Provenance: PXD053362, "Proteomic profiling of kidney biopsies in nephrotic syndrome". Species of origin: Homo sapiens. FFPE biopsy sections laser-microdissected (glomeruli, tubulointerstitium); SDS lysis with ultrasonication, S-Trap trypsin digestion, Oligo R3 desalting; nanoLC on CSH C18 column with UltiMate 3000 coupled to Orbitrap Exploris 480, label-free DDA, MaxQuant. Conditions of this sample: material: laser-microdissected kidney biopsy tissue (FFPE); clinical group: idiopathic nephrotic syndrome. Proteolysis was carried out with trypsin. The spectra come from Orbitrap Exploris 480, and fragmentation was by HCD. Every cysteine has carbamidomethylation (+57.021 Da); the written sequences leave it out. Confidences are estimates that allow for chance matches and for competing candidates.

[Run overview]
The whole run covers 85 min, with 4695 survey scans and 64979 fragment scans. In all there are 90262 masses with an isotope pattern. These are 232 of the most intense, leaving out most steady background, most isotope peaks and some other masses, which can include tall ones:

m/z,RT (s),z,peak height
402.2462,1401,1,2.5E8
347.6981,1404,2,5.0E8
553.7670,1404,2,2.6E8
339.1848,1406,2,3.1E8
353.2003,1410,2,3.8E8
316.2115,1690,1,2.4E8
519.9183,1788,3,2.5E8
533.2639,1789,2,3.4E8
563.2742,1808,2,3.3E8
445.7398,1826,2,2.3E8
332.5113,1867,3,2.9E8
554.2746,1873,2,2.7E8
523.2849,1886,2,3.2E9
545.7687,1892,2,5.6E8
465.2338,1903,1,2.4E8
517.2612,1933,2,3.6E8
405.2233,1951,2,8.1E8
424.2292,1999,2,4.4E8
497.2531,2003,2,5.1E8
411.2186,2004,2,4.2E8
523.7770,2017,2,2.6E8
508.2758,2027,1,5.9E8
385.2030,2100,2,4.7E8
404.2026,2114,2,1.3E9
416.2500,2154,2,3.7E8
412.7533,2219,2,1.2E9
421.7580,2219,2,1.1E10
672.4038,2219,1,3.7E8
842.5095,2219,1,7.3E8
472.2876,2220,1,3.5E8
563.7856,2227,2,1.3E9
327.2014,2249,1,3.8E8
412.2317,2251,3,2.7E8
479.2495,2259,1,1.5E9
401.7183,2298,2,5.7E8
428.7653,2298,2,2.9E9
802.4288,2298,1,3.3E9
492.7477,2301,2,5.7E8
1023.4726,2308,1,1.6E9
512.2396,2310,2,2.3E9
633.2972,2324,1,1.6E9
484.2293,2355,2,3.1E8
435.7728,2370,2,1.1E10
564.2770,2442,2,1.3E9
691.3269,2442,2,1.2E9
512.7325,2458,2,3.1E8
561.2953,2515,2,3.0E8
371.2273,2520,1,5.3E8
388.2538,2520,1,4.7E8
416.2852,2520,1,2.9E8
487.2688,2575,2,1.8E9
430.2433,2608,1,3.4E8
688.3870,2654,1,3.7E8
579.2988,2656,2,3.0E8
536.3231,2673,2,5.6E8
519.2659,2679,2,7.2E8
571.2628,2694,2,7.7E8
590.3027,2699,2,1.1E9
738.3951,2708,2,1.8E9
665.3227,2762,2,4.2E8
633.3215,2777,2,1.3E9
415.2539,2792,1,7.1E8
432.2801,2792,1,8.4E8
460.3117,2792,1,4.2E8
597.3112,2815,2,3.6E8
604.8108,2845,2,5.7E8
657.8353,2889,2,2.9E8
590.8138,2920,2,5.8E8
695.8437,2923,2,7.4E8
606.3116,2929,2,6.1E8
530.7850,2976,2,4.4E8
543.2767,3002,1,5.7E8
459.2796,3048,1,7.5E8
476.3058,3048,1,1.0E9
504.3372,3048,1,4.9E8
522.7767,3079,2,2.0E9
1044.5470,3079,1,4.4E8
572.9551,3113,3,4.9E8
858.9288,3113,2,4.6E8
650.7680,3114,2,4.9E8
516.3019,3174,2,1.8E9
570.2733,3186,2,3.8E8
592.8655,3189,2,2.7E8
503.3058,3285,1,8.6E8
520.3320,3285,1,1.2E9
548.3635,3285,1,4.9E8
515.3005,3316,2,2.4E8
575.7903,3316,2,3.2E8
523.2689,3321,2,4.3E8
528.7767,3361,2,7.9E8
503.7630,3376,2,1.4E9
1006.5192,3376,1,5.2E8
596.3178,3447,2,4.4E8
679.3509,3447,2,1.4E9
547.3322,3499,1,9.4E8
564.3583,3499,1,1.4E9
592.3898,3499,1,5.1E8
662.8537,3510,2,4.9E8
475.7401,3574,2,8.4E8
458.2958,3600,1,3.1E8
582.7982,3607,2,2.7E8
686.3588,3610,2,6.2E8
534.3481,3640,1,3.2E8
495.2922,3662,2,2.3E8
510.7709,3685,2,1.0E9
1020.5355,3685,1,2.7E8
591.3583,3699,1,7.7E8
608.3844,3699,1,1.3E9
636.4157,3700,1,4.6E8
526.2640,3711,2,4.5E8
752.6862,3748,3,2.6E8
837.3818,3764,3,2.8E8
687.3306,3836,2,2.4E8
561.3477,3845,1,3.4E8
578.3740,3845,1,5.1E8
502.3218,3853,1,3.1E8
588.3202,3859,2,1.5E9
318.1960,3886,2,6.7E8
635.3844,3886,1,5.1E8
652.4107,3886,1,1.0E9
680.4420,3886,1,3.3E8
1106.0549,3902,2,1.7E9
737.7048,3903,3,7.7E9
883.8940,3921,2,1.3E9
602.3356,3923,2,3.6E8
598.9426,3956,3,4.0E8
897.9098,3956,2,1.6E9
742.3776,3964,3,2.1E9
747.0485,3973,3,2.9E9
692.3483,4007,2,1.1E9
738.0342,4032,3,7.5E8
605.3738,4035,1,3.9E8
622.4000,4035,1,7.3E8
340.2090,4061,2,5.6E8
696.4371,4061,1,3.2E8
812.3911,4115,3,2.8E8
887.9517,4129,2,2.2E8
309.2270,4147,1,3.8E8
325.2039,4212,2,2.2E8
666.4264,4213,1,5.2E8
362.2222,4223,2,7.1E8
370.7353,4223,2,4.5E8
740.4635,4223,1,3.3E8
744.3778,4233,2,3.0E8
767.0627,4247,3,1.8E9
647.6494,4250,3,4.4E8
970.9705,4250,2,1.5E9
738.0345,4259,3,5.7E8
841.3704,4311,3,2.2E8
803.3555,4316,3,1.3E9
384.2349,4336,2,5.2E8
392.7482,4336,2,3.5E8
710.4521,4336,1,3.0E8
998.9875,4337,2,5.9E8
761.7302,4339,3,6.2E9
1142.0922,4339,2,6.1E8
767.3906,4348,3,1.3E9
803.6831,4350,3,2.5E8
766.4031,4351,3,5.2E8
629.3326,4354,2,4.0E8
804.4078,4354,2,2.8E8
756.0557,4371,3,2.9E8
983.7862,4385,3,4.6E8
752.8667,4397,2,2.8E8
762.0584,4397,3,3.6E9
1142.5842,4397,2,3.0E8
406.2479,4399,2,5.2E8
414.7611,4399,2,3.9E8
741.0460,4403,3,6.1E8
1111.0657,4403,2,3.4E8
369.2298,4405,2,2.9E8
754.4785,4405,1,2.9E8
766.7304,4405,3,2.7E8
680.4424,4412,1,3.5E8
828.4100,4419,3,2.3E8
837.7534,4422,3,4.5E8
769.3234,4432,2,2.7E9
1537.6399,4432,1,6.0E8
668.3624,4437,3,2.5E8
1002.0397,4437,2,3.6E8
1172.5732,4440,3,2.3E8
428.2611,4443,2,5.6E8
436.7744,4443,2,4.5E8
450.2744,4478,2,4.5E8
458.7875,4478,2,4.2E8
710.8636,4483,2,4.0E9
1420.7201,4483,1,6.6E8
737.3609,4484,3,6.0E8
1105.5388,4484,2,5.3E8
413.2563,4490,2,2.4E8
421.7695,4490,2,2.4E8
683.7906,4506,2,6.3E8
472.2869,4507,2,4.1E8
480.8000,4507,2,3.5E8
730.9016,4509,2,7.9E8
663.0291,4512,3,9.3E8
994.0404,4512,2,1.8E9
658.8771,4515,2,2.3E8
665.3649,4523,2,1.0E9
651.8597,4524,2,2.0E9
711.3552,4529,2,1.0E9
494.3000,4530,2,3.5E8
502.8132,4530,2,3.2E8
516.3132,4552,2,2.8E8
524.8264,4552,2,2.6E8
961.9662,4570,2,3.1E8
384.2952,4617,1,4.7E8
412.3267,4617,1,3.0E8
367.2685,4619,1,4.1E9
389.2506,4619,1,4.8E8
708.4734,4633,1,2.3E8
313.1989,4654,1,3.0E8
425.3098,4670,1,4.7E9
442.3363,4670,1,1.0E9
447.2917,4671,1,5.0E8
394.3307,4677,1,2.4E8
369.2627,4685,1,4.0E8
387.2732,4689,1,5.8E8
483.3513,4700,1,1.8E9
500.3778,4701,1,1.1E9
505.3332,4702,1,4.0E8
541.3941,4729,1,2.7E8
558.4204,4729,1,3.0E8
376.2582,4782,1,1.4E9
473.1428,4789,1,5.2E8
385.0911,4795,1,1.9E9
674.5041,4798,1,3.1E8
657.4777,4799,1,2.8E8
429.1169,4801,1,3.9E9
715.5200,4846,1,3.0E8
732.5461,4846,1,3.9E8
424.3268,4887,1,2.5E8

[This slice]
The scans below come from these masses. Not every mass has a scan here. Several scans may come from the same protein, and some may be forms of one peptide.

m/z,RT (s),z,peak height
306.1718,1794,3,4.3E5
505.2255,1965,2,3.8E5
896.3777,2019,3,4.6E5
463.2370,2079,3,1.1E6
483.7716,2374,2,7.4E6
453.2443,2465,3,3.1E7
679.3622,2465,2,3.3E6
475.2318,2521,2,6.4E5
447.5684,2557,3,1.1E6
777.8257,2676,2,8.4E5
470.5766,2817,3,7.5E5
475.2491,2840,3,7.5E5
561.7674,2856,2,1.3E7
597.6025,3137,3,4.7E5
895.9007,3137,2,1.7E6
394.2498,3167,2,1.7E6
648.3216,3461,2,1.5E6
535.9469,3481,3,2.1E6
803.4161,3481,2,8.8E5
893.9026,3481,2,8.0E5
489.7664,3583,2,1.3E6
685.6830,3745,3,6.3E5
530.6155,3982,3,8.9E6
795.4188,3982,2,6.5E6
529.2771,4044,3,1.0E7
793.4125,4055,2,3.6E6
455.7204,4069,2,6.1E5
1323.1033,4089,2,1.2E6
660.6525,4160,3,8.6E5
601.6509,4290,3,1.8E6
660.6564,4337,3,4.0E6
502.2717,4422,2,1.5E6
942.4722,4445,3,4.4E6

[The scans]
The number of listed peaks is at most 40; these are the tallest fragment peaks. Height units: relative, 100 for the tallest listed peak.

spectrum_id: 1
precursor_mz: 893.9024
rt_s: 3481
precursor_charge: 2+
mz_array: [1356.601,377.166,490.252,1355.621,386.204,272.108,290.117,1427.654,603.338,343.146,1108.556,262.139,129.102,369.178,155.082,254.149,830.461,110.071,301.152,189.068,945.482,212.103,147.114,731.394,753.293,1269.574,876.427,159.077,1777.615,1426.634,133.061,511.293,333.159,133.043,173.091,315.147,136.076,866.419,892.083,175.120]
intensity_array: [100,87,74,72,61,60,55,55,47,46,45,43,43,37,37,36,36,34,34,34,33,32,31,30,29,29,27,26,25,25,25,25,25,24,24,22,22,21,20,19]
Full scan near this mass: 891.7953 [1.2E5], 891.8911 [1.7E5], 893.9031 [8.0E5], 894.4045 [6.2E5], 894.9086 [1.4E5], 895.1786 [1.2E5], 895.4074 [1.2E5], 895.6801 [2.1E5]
Best match: MGTAASCYDVQIIDDK 99%
Fragment annotation:
147.11  y1
262.14  y2
377.17  y3
490.25  y4
603.34  y5
731.39  y6
830.46  y7
945.48  y8
1108.56  y9
1355.62  y11
1426.63  y12
189.07  b2
290.12  b3
129.10  y1-H2O
272.11  b3-H2O
343.15  b4-H2O
155.08  internal-TA-H2O
159.08  internal-GT
173.09  internal-TA
301.15  internal-GTAA
133.04  imm C(cam)
136.08  imm Y

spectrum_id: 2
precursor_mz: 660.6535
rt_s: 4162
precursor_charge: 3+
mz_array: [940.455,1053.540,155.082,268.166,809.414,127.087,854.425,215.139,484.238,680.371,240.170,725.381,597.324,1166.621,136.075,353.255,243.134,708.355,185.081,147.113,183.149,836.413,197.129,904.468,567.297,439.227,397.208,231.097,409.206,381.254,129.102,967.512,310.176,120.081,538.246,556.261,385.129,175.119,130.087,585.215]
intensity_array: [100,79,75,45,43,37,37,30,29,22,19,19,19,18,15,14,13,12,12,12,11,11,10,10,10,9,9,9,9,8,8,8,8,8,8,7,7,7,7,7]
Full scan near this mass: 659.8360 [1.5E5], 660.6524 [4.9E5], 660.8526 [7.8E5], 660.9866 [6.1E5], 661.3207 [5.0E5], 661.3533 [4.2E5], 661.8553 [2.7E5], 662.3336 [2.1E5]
Best match: ELTTEIDN[-17.0265]NIEQISSYK 35%; ELTTEIDNN[-17.0265]IEQISSYK 35%
Positional isomers that this scan does not fully resolve.
Fragment annotation for the first candidate:
147.11  y1
310.18  y2
397.21  y3
484.24  y4
597.32  y5
725.38  y6
854.43  y7
967.51  y8
243.13  b2
129.10  y1-H2O
130.09  y1-NH3
708.36  y6-NH3
836.41  y7-H2O
556.26  b5-H2O
215.14  a2
136.08  imm Y

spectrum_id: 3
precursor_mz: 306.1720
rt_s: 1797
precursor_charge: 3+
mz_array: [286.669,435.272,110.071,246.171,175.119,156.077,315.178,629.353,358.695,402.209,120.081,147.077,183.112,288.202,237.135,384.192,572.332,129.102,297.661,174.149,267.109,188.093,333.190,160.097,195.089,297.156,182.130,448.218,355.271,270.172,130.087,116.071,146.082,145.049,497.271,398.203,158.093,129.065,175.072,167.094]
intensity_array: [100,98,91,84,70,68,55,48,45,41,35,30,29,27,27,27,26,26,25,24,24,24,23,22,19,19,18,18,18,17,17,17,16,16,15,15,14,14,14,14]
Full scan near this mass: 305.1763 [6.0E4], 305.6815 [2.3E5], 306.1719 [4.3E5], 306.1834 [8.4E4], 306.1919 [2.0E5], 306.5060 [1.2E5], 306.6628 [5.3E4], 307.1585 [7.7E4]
Best match: LSSGHFLR 99%
Fragment annotation:
175.12  y1
288.20  y2
435.27  y3
572.33  y4
286.67  y4(2+)
629.35  y5
315.18  y5(2+)
358.70  y6(2+)
402.21  y7(2+)
158.09  y1-NH3
183.11  b2-H2O
147.08  internal-SS-CO
167.09  internal-GH-CO
175.07  internal-SS
195.09  internal-GH
110.07  imm H
120.08  imm F

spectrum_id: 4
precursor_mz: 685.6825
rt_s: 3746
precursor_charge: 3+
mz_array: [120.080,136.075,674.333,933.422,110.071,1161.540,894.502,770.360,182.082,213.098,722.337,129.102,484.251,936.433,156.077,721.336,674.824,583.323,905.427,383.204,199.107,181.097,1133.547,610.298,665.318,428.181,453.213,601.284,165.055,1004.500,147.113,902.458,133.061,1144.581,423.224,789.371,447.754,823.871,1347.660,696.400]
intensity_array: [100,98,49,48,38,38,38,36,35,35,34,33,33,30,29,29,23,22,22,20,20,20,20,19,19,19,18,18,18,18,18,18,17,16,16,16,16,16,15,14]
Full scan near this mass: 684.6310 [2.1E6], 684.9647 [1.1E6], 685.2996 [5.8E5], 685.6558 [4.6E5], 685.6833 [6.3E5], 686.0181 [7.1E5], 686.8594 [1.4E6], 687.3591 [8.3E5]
Best match: VMDRPGNYVEPTIVTGLGH 99%
Fragment annotation:
156.08  y1
213.10  y2
383.20  y4
484.25  y5
583.32  y6
696.40  y7
894.50  y9
447.75  y9(2+)
770.36  b7
933.42  b8
1161.54  b10
905.43  a8
1133.55  a10
181.10  internal-PT-H2O
199.11  internal-PT
110.07  imm H
136.08  imm Y

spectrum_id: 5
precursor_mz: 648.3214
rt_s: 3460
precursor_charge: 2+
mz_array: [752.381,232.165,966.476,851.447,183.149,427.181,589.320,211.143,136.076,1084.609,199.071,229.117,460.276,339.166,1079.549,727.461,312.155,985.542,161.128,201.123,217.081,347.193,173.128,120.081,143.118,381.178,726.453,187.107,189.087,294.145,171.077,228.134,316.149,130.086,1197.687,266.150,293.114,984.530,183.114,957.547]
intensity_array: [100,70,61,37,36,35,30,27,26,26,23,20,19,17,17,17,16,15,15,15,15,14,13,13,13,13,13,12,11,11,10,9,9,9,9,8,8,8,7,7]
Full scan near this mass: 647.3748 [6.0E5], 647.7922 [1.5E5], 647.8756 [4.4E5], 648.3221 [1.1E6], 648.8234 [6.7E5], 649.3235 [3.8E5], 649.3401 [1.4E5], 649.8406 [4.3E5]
Best match: unknown

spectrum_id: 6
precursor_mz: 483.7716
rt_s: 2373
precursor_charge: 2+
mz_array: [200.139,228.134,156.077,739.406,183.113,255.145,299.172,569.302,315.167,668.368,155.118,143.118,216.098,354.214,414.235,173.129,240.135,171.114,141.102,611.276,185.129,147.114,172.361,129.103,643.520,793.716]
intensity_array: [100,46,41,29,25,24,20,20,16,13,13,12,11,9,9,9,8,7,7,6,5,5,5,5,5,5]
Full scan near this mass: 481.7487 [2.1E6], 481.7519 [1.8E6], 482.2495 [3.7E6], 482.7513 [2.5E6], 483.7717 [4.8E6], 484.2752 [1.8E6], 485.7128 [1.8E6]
Best match: NLAVSQVVH 99%
Fragment annotation:
156.08  y1
255.15  y2
354.21  y3
569.30  y5
668.37  y6
739.41  y7
228.13  b2
299.17  b3
200.14  a2
143.12  internal-AV-CO
171.11  internal-AV
185.13  internal-LA
216.10  internal-SQ
315.17  internal-VSQ
414.24  internal-VSQV

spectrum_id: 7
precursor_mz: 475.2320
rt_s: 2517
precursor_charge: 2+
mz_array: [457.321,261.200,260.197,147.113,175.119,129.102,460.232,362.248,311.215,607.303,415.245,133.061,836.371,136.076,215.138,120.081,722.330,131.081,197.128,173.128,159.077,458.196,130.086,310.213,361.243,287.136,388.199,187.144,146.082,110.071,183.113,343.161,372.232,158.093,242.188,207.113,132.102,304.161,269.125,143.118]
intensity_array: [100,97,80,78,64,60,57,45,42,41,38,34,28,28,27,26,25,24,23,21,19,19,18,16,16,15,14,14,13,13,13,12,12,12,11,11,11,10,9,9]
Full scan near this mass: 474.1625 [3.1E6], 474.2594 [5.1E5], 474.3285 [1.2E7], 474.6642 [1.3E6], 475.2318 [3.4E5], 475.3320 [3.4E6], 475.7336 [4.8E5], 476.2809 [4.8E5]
Best match: INDFPMGR 99%
Fragment annotation:
175.12  y1
460.23  y4
607.30  y5
722.33  y6
836.37  y7
343.16  b3
158.09  y1-NH3
120.08  imm F

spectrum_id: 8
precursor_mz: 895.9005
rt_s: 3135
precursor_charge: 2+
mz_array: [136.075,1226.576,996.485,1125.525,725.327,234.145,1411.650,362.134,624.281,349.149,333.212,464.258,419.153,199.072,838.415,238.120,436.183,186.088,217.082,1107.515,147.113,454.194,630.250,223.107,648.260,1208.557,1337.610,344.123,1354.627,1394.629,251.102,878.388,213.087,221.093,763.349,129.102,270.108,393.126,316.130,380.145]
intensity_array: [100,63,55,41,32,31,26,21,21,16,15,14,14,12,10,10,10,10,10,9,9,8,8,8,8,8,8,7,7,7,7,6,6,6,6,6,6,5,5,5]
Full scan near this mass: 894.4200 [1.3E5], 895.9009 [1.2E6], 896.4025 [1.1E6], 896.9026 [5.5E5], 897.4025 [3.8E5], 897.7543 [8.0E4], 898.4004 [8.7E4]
Best match: ESYGQTETGLTCMVSK 99%
Fragment annotation:
147.11  y1
234.15  y2
333.21  y3
464.26  y4
624.28  y5
725.33  y6
838.42  y7
996.49  y9
1125.53  y10
1226.58  y11
1354.63  y12
1411.65  y13
217.08  b2
380.15  b3
129.10  y1-H2O
1107.52  y10-H2O
1208.56  y11-H2O
1337.61  y12-NH3
1394.63  y13-NH3
199.07  b2-H2O
362.13  b3-H2O
419.15  b4-H2O
648.26  b6-H2O
186.09  internal-GQ
221.09  internal-YG
223.11  internal-SY-CO
251.10  internal-SY
349.15  internal-YGQ
393.13  internal-TCM
436.18  internal-SYGQ
136.08  imm Y

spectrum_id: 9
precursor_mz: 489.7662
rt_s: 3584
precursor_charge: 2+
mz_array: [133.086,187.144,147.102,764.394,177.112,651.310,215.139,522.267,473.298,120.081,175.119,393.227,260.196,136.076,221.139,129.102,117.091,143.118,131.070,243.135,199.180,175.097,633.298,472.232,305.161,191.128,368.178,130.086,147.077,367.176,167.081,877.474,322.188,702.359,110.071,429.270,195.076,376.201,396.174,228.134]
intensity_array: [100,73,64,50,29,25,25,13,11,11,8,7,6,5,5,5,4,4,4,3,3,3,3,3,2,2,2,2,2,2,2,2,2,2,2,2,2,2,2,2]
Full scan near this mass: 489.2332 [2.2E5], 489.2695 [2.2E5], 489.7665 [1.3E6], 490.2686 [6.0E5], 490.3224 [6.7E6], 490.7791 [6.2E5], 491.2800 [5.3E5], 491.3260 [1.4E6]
Best match: TLLEEAFR 99%
Fragment annotation:
175.12  y1
322.19  y2
393.23  y3
522.27  y4
651.31  y5
764.39  y6
877.47  y7
215.14  b2
305.16  y2-NH3
376.20  y3-NH3
633.30  y5-H2O
187.14  a2
243.14  internal-LE
120.08  imm F

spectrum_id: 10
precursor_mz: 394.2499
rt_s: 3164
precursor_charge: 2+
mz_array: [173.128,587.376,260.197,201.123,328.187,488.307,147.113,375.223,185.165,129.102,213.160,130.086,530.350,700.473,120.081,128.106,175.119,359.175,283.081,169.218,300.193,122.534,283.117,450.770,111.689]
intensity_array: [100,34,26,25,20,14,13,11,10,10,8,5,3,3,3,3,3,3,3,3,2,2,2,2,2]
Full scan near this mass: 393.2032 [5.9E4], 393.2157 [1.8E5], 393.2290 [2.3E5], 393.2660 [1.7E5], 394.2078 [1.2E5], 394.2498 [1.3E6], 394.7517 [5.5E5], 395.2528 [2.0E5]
Best match: SLVLDLK 99%
Fragment annotation:
147.11  y1
260.20  y2
375.22  y3
488.31  y4
587.38  y5
201.12  b2
300.19  b3
129.10  y1-H2O
130.09  y1-NH3
173.13  a2
185.17  internal-LV-CO
213.16  internal-LV
328.19  internal-VLD

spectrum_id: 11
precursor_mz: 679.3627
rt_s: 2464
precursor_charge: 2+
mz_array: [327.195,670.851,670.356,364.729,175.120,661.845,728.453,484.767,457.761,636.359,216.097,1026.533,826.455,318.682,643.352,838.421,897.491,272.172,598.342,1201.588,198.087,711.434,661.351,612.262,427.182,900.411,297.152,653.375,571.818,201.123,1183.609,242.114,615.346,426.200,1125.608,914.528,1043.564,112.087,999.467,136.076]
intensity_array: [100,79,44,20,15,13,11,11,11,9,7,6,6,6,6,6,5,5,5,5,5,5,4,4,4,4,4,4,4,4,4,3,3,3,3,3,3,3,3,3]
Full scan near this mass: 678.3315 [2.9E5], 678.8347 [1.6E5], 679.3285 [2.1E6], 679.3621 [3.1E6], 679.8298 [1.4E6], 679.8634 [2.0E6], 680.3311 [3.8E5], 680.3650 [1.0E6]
Best match: QSVEADINGLRR 99%
Fragment annotation:
175.12  y1
728.45  y6
364.73  y6(2+)
914.53  y8
457.76  y8(2+)
1043.56  y9
571.82  y10(2+)
615.35  y11(2+)
216.10  b2
1183.61  b11
598.34  y5-NH3
711.43  y6-NH3
826.46  y7-NH3
897.49  y8-NH3
1026.53  y9-NH3
1125.61  y10-NH3
198.09  b2-H2O
297.15  b3-H2O
426.20  b4-H2O
427.18  b4-NH3
612.26  b6-H2O
670.36  prec-H2O(2+)
670.85  prec-NH3(2+)
112.09  imm R-NH3

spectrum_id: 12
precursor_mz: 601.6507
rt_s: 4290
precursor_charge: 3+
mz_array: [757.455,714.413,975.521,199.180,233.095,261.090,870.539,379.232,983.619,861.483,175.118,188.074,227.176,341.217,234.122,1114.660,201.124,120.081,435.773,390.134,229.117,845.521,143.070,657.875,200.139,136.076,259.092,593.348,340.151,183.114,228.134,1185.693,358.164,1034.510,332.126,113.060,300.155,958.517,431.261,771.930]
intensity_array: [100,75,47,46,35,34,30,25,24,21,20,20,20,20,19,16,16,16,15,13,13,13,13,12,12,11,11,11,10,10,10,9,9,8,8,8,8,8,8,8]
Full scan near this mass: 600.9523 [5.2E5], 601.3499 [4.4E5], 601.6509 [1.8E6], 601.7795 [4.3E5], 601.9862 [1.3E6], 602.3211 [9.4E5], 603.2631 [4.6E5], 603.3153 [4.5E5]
Best match: MEEVEAMLLPETLK[+14.0157]R 45%; MEEVEAMLLPE[+14.0157]TLKR 40%
Positional isomers that this scan does not fully resolve.
Fragment annotation for the first candidate:
175.12  y1
757.46  y6
379.23  y6(2+)
870.54  y7
435.77  y7(2+)
983.62  y8
1114.66  y9
1185.69  y10
593.35  y10(2+)
657.88  y11(2+)
771.93  y13(2+)
261.09  b2
390.13  b3
233.10  a2
199.18  internal-LL-CO
201.12  internal-EV-CO
227.18  internal-LL
229.12  internal-EV
259.09  internal-EE
300.16  internal-VEA
332.13  internal-EAM

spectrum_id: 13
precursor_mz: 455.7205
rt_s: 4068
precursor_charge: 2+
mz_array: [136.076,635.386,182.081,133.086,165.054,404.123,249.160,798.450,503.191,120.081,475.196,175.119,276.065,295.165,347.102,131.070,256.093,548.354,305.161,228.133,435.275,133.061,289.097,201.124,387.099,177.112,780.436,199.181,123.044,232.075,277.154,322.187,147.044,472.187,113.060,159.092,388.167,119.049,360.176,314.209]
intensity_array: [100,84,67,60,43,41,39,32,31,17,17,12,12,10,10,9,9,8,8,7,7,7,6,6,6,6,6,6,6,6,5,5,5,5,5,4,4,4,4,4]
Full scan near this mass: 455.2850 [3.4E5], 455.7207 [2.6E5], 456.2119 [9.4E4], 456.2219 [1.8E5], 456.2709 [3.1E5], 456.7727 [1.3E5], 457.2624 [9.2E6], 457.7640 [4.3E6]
Best match: DCAGVILY 99%
Fragment annotation:
182.08  y1
295.17  y2
276.07  b2
347.10  b3
404.12  b4
503.19  b5
277.15  y2-H2O
475.20  a5
228.13  internal-AGV
232.08  internal-CA
289.10  internal-CAG
388.17  internal-CAGV
136.08  imm Y

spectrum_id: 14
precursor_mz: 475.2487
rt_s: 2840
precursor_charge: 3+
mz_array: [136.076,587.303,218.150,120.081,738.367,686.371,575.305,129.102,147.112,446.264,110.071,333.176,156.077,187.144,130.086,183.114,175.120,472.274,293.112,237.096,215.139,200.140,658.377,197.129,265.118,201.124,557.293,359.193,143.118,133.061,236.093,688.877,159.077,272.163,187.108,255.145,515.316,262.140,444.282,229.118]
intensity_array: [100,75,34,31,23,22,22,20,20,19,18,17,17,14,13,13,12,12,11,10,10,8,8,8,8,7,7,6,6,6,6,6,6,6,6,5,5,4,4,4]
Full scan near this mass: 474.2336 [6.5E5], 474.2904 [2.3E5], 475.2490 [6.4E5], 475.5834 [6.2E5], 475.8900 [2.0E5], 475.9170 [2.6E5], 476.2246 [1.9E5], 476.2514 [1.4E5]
Best match: K[+14.0157]ESLDVYELDAK 65%; KE[+14.0157]SLDVYELDAK 25%
Positional isomers that this scan does not fully resolve.
Fragment annotation for the first candidate:
147.11  y1
218.15  y2
333.18  y3
446.26  y4
575.31  y5
738.37  y6
272.16  b2
359.19  b3
472.27  b4
587.30  b5
686.37  b6
129.10  y1-H2O
130.09  y1-NH3
200.14  y2-H2O
201.12  y2-NH3
557.29  y5-H2O
444.28  a4
658.38  a6
229.12  internal-LD
265.12  internal-YE-CO
293.11  internal-YE
136.08  imm Y

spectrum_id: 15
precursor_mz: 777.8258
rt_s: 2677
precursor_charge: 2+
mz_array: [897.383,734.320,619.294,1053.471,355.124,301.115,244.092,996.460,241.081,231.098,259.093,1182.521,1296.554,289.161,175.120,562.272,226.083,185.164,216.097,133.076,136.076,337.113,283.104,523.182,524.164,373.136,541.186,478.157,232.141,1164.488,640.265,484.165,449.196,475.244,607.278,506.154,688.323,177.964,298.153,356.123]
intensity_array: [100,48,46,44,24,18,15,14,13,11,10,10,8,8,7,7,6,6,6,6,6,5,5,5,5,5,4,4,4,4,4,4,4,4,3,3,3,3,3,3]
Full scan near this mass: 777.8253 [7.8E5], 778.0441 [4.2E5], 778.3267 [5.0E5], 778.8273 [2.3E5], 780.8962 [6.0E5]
Best match: EENEGVYN[+0.9840]GSWGGR 99%
Fragment annotation:
175.12  y1
232.14  y2
289.16  y3
475.24  y4
562.27  y5
619.29  y6
734.32  y7
897.38  y8
449.20  y8(2+)
996.46  y9
1053.47  y10
1182.52  y11
1296.55  y12
259.09  b2
373.14  b3
1164.49  y11-H2O
241.08  b2-H2O
355.12  b3-H2O
484.17  b4-H2O
541.19  b5-H2O
640.27  b6-H2O
231.10  a2
216.10  internal-EN-CO
226.08  internal-EN-H2O
244.09  internal-EN
283.10  internal-NEG-H2O
301.12  internal-NEG
136.08  imm Y

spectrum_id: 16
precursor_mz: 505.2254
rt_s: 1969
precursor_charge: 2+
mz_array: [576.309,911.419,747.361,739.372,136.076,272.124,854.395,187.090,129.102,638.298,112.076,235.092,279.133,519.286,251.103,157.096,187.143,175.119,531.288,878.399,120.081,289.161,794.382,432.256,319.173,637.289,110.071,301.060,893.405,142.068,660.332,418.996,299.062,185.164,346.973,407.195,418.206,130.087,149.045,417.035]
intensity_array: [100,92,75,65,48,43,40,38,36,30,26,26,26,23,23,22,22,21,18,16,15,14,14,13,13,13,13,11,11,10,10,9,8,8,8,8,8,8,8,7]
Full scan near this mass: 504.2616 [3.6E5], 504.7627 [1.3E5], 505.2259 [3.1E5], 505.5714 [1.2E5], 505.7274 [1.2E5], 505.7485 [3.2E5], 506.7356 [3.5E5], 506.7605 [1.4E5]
Best match: MMSELENR 99%
Fragment annotation:
175.12  y1
289.16  y2
418.21  y3
531.29  y4
660.33  y5
747.36  y6
878.40  y7
235.09  a2

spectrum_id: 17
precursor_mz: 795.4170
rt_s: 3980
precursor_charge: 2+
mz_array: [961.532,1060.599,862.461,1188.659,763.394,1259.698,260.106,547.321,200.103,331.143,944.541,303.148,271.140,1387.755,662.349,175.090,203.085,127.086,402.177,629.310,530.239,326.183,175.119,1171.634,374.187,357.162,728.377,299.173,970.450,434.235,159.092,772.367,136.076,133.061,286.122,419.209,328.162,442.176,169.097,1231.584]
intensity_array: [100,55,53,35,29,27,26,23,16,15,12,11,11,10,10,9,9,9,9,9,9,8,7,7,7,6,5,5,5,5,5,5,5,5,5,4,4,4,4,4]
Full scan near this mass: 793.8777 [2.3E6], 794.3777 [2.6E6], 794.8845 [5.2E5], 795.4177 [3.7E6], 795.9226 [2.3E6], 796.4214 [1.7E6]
Best match: AMGAAQVVVTDLSATR 99%
Fragment annotation:
175.12  y1
434.24  y4
547.32  y5
662.35  y6
763.39  y7
862.46  y8
961.53  y9
1060.60  y10
1188.66  y11
1259.70  y12
1387.76  y14
203.09  b2
260.11  b3
331.14  b4
402.18  b5
530.24  b6
629.31  b7
728.38  b8
1171.63  y11-NH3
175.09  a2
303.15  a4
374.19  a5
200.10  internal-AQ
271.14  internal-AAQ
299.17  internal-AQV
328.16  internal-GAAQ

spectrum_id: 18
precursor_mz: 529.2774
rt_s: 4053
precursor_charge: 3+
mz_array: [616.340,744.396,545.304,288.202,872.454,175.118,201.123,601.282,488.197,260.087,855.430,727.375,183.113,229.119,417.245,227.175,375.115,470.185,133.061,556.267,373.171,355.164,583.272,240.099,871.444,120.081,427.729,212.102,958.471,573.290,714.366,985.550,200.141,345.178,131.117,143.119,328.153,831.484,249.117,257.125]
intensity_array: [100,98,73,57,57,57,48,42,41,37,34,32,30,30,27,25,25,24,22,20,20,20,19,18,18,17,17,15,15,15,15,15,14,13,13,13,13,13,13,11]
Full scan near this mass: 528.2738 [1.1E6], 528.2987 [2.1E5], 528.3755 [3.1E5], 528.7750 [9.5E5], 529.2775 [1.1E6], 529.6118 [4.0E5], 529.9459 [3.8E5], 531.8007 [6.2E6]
Best match: LDSGDLLQQAQEIR 99%
Fragment annotation:
175.12  y1
288.20  y2
417.25  y3
545.30  y4
616.34  y5
744.40  y6
872.45  y7
985.55  y8
229.12  b2
373.17  b4
488.20  b5
601.28  b6
714.37  b7
727.38  y6-NH3
855.43  y7-NH3
427.73  y7-H2O(2+)
355.16  b4-H2O
470.19  b5-H2O
583.27  b6-H2O
201.12  a2
345.18  a4
573.29  a6
227.18  internal-LL
257.13  internal-QQ
260.09  internal-DSG
375.12  internal-DSGD

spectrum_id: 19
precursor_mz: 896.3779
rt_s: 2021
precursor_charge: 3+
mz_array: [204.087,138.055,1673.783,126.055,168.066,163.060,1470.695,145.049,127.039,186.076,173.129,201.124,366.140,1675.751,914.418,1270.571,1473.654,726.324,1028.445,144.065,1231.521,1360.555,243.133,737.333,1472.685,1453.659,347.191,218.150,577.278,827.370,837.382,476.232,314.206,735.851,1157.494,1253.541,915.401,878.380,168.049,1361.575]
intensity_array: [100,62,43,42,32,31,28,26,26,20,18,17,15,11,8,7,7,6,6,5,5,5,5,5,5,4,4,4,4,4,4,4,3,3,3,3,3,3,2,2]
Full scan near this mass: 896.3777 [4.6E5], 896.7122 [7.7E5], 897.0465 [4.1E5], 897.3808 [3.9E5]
Best match: TVLEN[+1216.4229]STSYEEAK 90%
Fragment annotation:
218.15  y2
347.19  y3
476.23  y4
726.32  y6
827.37  y7
914.42  y8
1028.45  y9
1157.49  y10
1270.57  y11
201.12  b2
314.21  b3
1253.54  b11
173.13  a2
138.06  HexNAc fragment
144.07  HexNAc fragment
168.07  HexNAc-2H2O
186.08  HexNAc-H2O
204.09  HexNAc
366.14  HexHexNAc
735.85  Y0(2+)
837.38  Y1(2+)
1470.70  Y0
1673.78  Y1
243.13  internal-LE

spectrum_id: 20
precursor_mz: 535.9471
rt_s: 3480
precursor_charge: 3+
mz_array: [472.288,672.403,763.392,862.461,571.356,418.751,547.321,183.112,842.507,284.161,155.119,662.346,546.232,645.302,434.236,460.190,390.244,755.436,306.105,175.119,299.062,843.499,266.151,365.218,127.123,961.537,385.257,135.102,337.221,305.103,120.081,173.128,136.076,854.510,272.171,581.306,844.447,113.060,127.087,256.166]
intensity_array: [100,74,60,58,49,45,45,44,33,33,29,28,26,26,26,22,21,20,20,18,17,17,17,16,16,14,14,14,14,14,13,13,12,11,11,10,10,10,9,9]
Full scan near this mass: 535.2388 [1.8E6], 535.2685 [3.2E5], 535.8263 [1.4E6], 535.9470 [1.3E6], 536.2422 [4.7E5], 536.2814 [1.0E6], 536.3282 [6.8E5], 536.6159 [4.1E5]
Compared with scan 17, the neutral mass is about 16.00 Da heavier. Recurring here: scan 17's y1, y4, y5, y6, y7, y8 and y9. Moved by the same mass: scan 17's b6 to 546.23, b7 to 645.30.
Best match: AM[+15.9949]GAAQVVVTDLSATR 99%
Fragment annotation:
175.12  y1
434.24  y4
547.32  y5
662.35  y6
763.39  y7
862.46  y8
961.54  y9
546.23  b6
645.30  b7
844.45  y8-H2O
581.31  b7-CH4SO

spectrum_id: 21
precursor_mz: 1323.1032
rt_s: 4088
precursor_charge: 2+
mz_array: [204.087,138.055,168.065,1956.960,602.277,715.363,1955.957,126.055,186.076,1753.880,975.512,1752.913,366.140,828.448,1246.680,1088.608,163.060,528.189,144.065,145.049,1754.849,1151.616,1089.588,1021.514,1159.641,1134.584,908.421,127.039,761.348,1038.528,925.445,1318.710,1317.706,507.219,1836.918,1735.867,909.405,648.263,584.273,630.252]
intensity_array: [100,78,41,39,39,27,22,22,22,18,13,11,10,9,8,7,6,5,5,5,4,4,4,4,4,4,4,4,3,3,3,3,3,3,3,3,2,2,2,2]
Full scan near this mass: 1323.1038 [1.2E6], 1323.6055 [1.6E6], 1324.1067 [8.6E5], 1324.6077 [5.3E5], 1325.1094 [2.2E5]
Best match: unidentified

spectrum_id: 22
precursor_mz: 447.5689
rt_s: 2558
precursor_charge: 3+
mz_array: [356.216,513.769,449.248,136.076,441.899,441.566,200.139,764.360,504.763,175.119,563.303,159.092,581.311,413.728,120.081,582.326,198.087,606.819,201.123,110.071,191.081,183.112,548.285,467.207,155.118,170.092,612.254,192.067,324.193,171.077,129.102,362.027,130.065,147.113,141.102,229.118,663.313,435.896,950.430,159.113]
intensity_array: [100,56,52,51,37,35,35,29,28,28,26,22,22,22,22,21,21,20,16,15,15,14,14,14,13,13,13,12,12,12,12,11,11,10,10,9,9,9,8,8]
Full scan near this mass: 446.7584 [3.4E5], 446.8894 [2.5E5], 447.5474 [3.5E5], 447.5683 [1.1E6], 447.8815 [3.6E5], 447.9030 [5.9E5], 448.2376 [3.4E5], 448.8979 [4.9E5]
Compared with scan 11, this peptide measures about 17.03 Da lighter. Shared peaks include that scan's y1. Moved by the same mass, divided by the ion's charge: scan 11's y6(2+) to 356.22, y8(2+) to 449.25, y10(2+) to 563.30, y11(2+) to 606.82.
Best match: QSVEADIN[-17.0265]GLRR 70%
Fragment annotation:
175.12  y1
356.22  y6(2+)
413.73  y7(2+)
449.25  y8(2+)
513.77  y9(2+)
563.30  y10(2+)
606.82  y11(2+)
581.31  y5-NH3
504.76  y9-H2O(2+)
198.09  b2-H2O
441.57  prec-H2O(3+)
201.12  internal-VE-CO
229.12  internal-VE
441.90  prec-H2O(3+) iso1

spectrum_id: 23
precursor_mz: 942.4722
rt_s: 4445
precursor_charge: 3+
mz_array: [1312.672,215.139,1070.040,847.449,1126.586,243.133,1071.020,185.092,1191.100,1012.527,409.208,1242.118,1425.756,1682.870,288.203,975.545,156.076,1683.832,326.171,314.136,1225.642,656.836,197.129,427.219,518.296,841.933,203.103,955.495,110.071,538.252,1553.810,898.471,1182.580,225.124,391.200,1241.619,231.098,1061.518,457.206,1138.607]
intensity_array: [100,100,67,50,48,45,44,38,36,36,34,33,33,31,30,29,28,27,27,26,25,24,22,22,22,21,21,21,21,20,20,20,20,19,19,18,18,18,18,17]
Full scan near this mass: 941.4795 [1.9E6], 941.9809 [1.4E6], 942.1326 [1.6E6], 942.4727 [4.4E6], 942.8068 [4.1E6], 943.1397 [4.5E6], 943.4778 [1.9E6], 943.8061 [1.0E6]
Best match: ELTTEIDNNIEQISSYKSEITELR 99%
Fragment annotation:
288.20  y2
518.30  y4
847.45  y7
975.55  y8
1138.61  y9
1225.64  y10
1312.67  y11
656.84  y11(2+)
1425.76  y12
1553.81  y13
1682.87  y14
841.93  y14(2+)
898.47  y15(2+)
955.50  y16(2+)
1012.53  y17(2+)
1070.04  y18(2+)
1126.59  y19(2+)
1191.10  y20(2+)
1241.62  y21(2+)
243.13  b2
1061.52  y18-NH3(2+)
1182.58  y20-NH3(2+)
225.12  b2-H2O
326.17  b3-H2O
427.22  b4-H2O
215.14  a2
185.09  internal-TT-H2O
203.10  internal-TT
231.10  internal-TE
457.21  internal-IDNN
1242.12  y21(2+) iso1

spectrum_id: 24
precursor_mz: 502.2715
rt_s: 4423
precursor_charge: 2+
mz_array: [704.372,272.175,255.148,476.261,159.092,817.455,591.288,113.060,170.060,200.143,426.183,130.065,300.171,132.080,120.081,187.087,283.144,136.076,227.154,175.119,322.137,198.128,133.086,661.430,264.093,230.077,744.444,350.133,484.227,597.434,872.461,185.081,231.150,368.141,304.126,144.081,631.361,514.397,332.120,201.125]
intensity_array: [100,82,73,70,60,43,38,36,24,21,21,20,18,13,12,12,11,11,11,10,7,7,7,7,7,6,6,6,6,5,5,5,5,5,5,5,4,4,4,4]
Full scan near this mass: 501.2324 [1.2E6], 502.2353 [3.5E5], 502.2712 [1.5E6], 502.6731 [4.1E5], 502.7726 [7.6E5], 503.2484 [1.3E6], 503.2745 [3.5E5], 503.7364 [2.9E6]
Best match: WLLDGFPR 99%
Fragment annotation:
175.12  y1
476.26  y4
591.29  y5
704.37  y6
817.46  y7
300.17  b2
255.15  y2-NH3
120.08  imm F
159.09  imm W

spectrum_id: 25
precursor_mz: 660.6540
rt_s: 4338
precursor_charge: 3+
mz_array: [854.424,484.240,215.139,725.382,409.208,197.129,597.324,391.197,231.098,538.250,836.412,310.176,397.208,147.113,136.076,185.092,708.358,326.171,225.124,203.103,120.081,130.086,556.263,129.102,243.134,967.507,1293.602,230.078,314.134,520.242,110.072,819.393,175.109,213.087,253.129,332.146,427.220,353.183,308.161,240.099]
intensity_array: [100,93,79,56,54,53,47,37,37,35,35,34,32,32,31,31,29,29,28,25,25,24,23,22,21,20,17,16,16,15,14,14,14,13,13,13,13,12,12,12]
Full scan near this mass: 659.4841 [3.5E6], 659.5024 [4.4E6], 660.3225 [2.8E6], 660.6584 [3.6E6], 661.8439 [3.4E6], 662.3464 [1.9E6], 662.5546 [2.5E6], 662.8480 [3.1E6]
Best match: ELTTEIDN[-17.0265]NIEQISSYK 35%; ELTTEIDNN[-17.0265]IEQISSYK 35%
Positional isomers that this scan does not fully resolve.
Fragment annotation for the first candidate:
147.11  y1
310.18  y2
397.21  y3
484.24  y4
597.32  y5
725.38  y6
854.42  y7
967.51  y8
1293.60  y11
243.13  b2
129.10  y1-H2O
130.09  y1-NH3
708.36  y6-NH3
836.41  y7-H2O
225.12  b2-H2O
326.17  b3-H2O
427.22  b4-H2O
556.26  b5-H2O
215.14  a2
175.11  internal-TT-CO
185.09  internal-TT-H2O
203.10  internal-TT
213.09  internal-TE-H2O
231.10  internal-TE
314.13  internal-TTE-H2O
332.15  internal-TTE
136.08  imm Y

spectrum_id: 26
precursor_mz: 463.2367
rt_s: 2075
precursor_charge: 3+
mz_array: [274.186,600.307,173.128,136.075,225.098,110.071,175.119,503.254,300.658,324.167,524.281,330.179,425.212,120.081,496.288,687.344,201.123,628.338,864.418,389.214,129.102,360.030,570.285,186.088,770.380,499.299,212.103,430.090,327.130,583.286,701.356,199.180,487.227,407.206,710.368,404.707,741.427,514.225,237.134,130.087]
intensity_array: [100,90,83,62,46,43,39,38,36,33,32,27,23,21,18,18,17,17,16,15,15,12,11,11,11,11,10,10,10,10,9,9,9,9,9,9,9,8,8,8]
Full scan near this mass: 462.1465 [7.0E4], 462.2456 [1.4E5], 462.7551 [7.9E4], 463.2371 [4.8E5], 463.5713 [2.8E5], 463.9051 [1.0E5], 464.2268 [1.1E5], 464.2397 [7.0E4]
Best match: SLSHVYTPNDVR 99%
Fragment annotation:
175.12  y1
274.19  y2
389.21  y3
503.25  y4
600.31  y5
300.66  y5(2+)
701.36  y6
864.42  y7
201.12  b2
425.21  b4
524.28  b5
687.34  b6
583.29  y5-NH3
407.21  b4-H2O
770.38  b7-H2O
173.13  a2
496.29  a5
212.10  internal-PN
225.10  internal-SH
237.13  internal-HV
324.17  internal-SHV
327.13  internal-PND
487.23  internal-SHVY
110.07  imm H
136.08  imm Y

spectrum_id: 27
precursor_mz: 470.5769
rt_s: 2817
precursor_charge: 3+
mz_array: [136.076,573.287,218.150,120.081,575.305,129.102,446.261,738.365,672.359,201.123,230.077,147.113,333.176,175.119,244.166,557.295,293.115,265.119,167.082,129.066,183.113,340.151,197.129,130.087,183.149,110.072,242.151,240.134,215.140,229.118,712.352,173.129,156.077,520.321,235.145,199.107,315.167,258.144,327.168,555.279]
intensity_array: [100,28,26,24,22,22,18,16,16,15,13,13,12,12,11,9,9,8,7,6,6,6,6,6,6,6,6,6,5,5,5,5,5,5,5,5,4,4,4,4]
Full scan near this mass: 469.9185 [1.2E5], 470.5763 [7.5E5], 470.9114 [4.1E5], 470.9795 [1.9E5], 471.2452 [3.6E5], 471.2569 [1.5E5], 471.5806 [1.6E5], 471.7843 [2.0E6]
Best match: KESLDVYELDAK 99%
Fragment annotation:
147.11  y1
218.15  y2
333.18  y3
446.26  y4
575.31  y5
738.37  y6
258.14  b2
573.29  b5
672.36  b6
129.10  y1-H2O
130.09  y1-NH3
201.12  y2-NH3
315.17  y3-H2O
557.30  y5-H2O
240.13  b2-H2O
327.17  b3-H2O
555.28  b5-H2O
229.12  internal-LD
265.12  internal-YE-CO
293.12  internal-YE
136.08  imm Y

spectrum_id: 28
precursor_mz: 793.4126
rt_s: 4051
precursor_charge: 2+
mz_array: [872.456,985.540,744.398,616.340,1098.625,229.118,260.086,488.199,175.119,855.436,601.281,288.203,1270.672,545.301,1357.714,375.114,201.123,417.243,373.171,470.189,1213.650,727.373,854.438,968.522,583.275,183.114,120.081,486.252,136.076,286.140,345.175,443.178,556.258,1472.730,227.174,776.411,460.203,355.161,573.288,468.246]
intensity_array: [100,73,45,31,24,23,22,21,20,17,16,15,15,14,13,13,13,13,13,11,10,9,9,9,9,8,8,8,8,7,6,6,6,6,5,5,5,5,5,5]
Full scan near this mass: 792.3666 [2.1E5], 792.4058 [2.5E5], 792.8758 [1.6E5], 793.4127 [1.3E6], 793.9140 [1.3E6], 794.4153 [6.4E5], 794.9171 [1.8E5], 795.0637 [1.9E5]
Same neutral mass as scan 18, in a different charge state and at about the same time. Shared peaks include that scan's y1, y2, y3, y4, y5, y6, y7 and y8.
Best match: LDSGDLLQQAQEIR 99%
Fragment annotation:
175.12  y1
288.20  y2
417.24  y3
545.30  y4
616.34  y5
744.40  y6
872.46  y7
985.54  y8
1098.63  y9
1213.65  y10
1270.67  y11
1357.71  y12
1472.73  y13
229.12  b2
373.17  b4
488.20  b5
601.28  b6
727.37  y6-NH3
855.44  y7-NH3
968.52  y8-NH3
355.16  b4-H2O
470.19  b5-H2O
583.28  b6-H2O
201.12  a2
345.18  a4
460.20  a5
573.29  a6
227.17  internal-LL
260.09  internal-DSG
286.14  internal-GDL
375.11  internal-DSGD

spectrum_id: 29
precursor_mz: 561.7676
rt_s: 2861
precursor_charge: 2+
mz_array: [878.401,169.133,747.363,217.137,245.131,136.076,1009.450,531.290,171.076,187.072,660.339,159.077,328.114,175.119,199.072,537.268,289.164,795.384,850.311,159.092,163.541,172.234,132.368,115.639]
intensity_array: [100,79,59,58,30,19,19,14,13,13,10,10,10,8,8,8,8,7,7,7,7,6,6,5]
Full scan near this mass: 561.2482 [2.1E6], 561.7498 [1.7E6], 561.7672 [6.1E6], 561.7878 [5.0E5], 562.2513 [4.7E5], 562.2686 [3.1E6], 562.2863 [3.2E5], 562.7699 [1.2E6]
Against scan 16, this peptide measures about 113.08 Da heavier. The peaks in common include scan 16's y1, y2, y4, y5, y6 and y7.
Best match: LMMSELENR 99%
Fragment annotation:
175.12  y1
289.16  y2
531.29  y4
660.34  y5
747.36  y6
878.40  y7
1009.45  y8
245.13  b2
217.14  a2

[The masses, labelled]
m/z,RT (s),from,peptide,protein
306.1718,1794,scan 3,LSSGHFLR,AK4
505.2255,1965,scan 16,MMSELENR,AK4
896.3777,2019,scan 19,TVLEN[+1216.4229]STSYEEAK,ASAH1
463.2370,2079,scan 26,SLSHVYTPNDVR,HEXB
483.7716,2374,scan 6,NLAVSQVVH,SERPINA3
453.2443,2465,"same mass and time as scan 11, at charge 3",QSVEADINGLRR,"KRT10 (or a close relative), a contaminant"
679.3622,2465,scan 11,QSVEADINGLRR,"KRT10 (or a close relative), a contaminant"
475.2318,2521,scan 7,INDFPMGR,IVD
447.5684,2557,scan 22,QSVEADIN[-17.0265]GLRR (uncertain),"KRT10 (or a close relative), a contaminant, if the peptide is right"
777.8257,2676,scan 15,EENEGVYN[+0.9840]GSWGGR,ALDH7A1
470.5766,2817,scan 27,KESLDVYELDAK,ASAH1
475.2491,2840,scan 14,K[+14.0157]ESLDVYELDAK (site uncertain),ASAH1
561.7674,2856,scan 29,LMMSELENR,AK4
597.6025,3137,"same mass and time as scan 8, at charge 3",ESYGQTETGLTCMVSK,ACSM2A
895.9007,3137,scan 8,ESYGQTETGLTCMVSK,ACSM2A
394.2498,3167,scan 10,SLVLDLK,AMACR
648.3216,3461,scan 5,unassigned,-
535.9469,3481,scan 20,AM[+15.9949]GAAQVVVTDLSATR,SORD
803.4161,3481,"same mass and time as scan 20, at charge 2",AM[+15.9949]GAAQVVVTDLSATR,SORD
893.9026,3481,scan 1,MGTAASCYDVQIIDDK,ACSM2A
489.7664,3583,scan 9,TLLEEAFR,HEXB
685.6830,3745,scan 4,VMDRPGNYVEPTIVTGLGH,ALDH7A1
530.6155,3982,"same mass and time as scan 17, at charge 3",AMGAAQVVVTDLSATR,SORD
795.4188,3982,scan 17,AMGAAQVVVTDLSATR,SORD
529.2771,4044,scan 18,LDSGDLLQQAQEIR,NAPRT
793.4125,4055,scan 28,LDSGDLLQQAQEIR,NAPRT
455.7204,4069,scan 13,DCAGVILY,IVD
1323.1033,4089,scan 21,unassigned,-
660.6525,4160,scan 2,ELTTEIDN[-17.0265]NIEQISSYK (only a guess),"KRT10 (or a close relative), a contaminant, if the peptide is right"
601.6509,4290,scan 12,MEEVEAMLLPETLK[+14.0157]R (site uncertain),SERPINA3
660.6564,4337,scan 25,ELTTEIDN[-17.0265]NIEQISSYK (only a guess),"KRT10 (or a close relative), a contaminant, if the peptide is right"
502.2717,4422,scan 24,WLLDGFPR,AK4 (or a close relative)
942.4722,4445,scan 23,ELTTEIDNNIEQISSYKSEITELR,"KRT10 (or a close relative), a contaminant"

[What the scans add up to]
- Scans 1 and 8: 2 peptides of Acyl-coenzyme A synthetase ACSM2A, mitochondrial (ACSM2A, Q08AH3). These scans cover residues 359-374 and 383-398 of its 577 residues.
- Scans 3, 16, 24 and 29: 4 peptides of Adenylate kinase 4, mitochondrial (AK4, P27144). These scans cover residues 34-41, 72-80 and 85-92 of its 223 residues. 1 of the peptides could also come from a close relative.
- Scans 4 and 15: 2 peptides of Alpha-aminoadipic semialdehyde dehydrogenase (ALDH7A1, P49419). These scans cover residues 49-62 and 401-419 of its 539 residues.
- Scans 6 and 12: 2 peptides of Alpha-1-antichymotrypsin (SERPINA3, P01011). These scans cover residues 284-298 and 351-359 of its 423 residues.
- Scans 7 and 13: 2 peptides of Isovaleryl-CoA dehydrogenase, mitochondrial (IVD, P26440). These scans cover residues 359-366 and 388-395 of its 426 residues.
- Scans 9 and 26: 2 peptides of Beta-hexosaminidase subunit beta (HEXB, P07686). These scans cover residues 92-99 and 261-272 of its 556 residues.
- Scans 11 and 23: 2 peptides of Keratin, type I cytoskeletal 10 (KRT10, P13645), a common contaminant. These scans cover residues 246-257 and 346-369 of its 584 residues. 1 of the peptides could also come from a close relative. Scans 2, 22 and 25 may belong here too.
- Scans 14, 19 and 27: 2 peptides of Acid ceramidase (ASAH1, Q13510). These scans cover residues 255-267 and 299-310 of its 395 residues.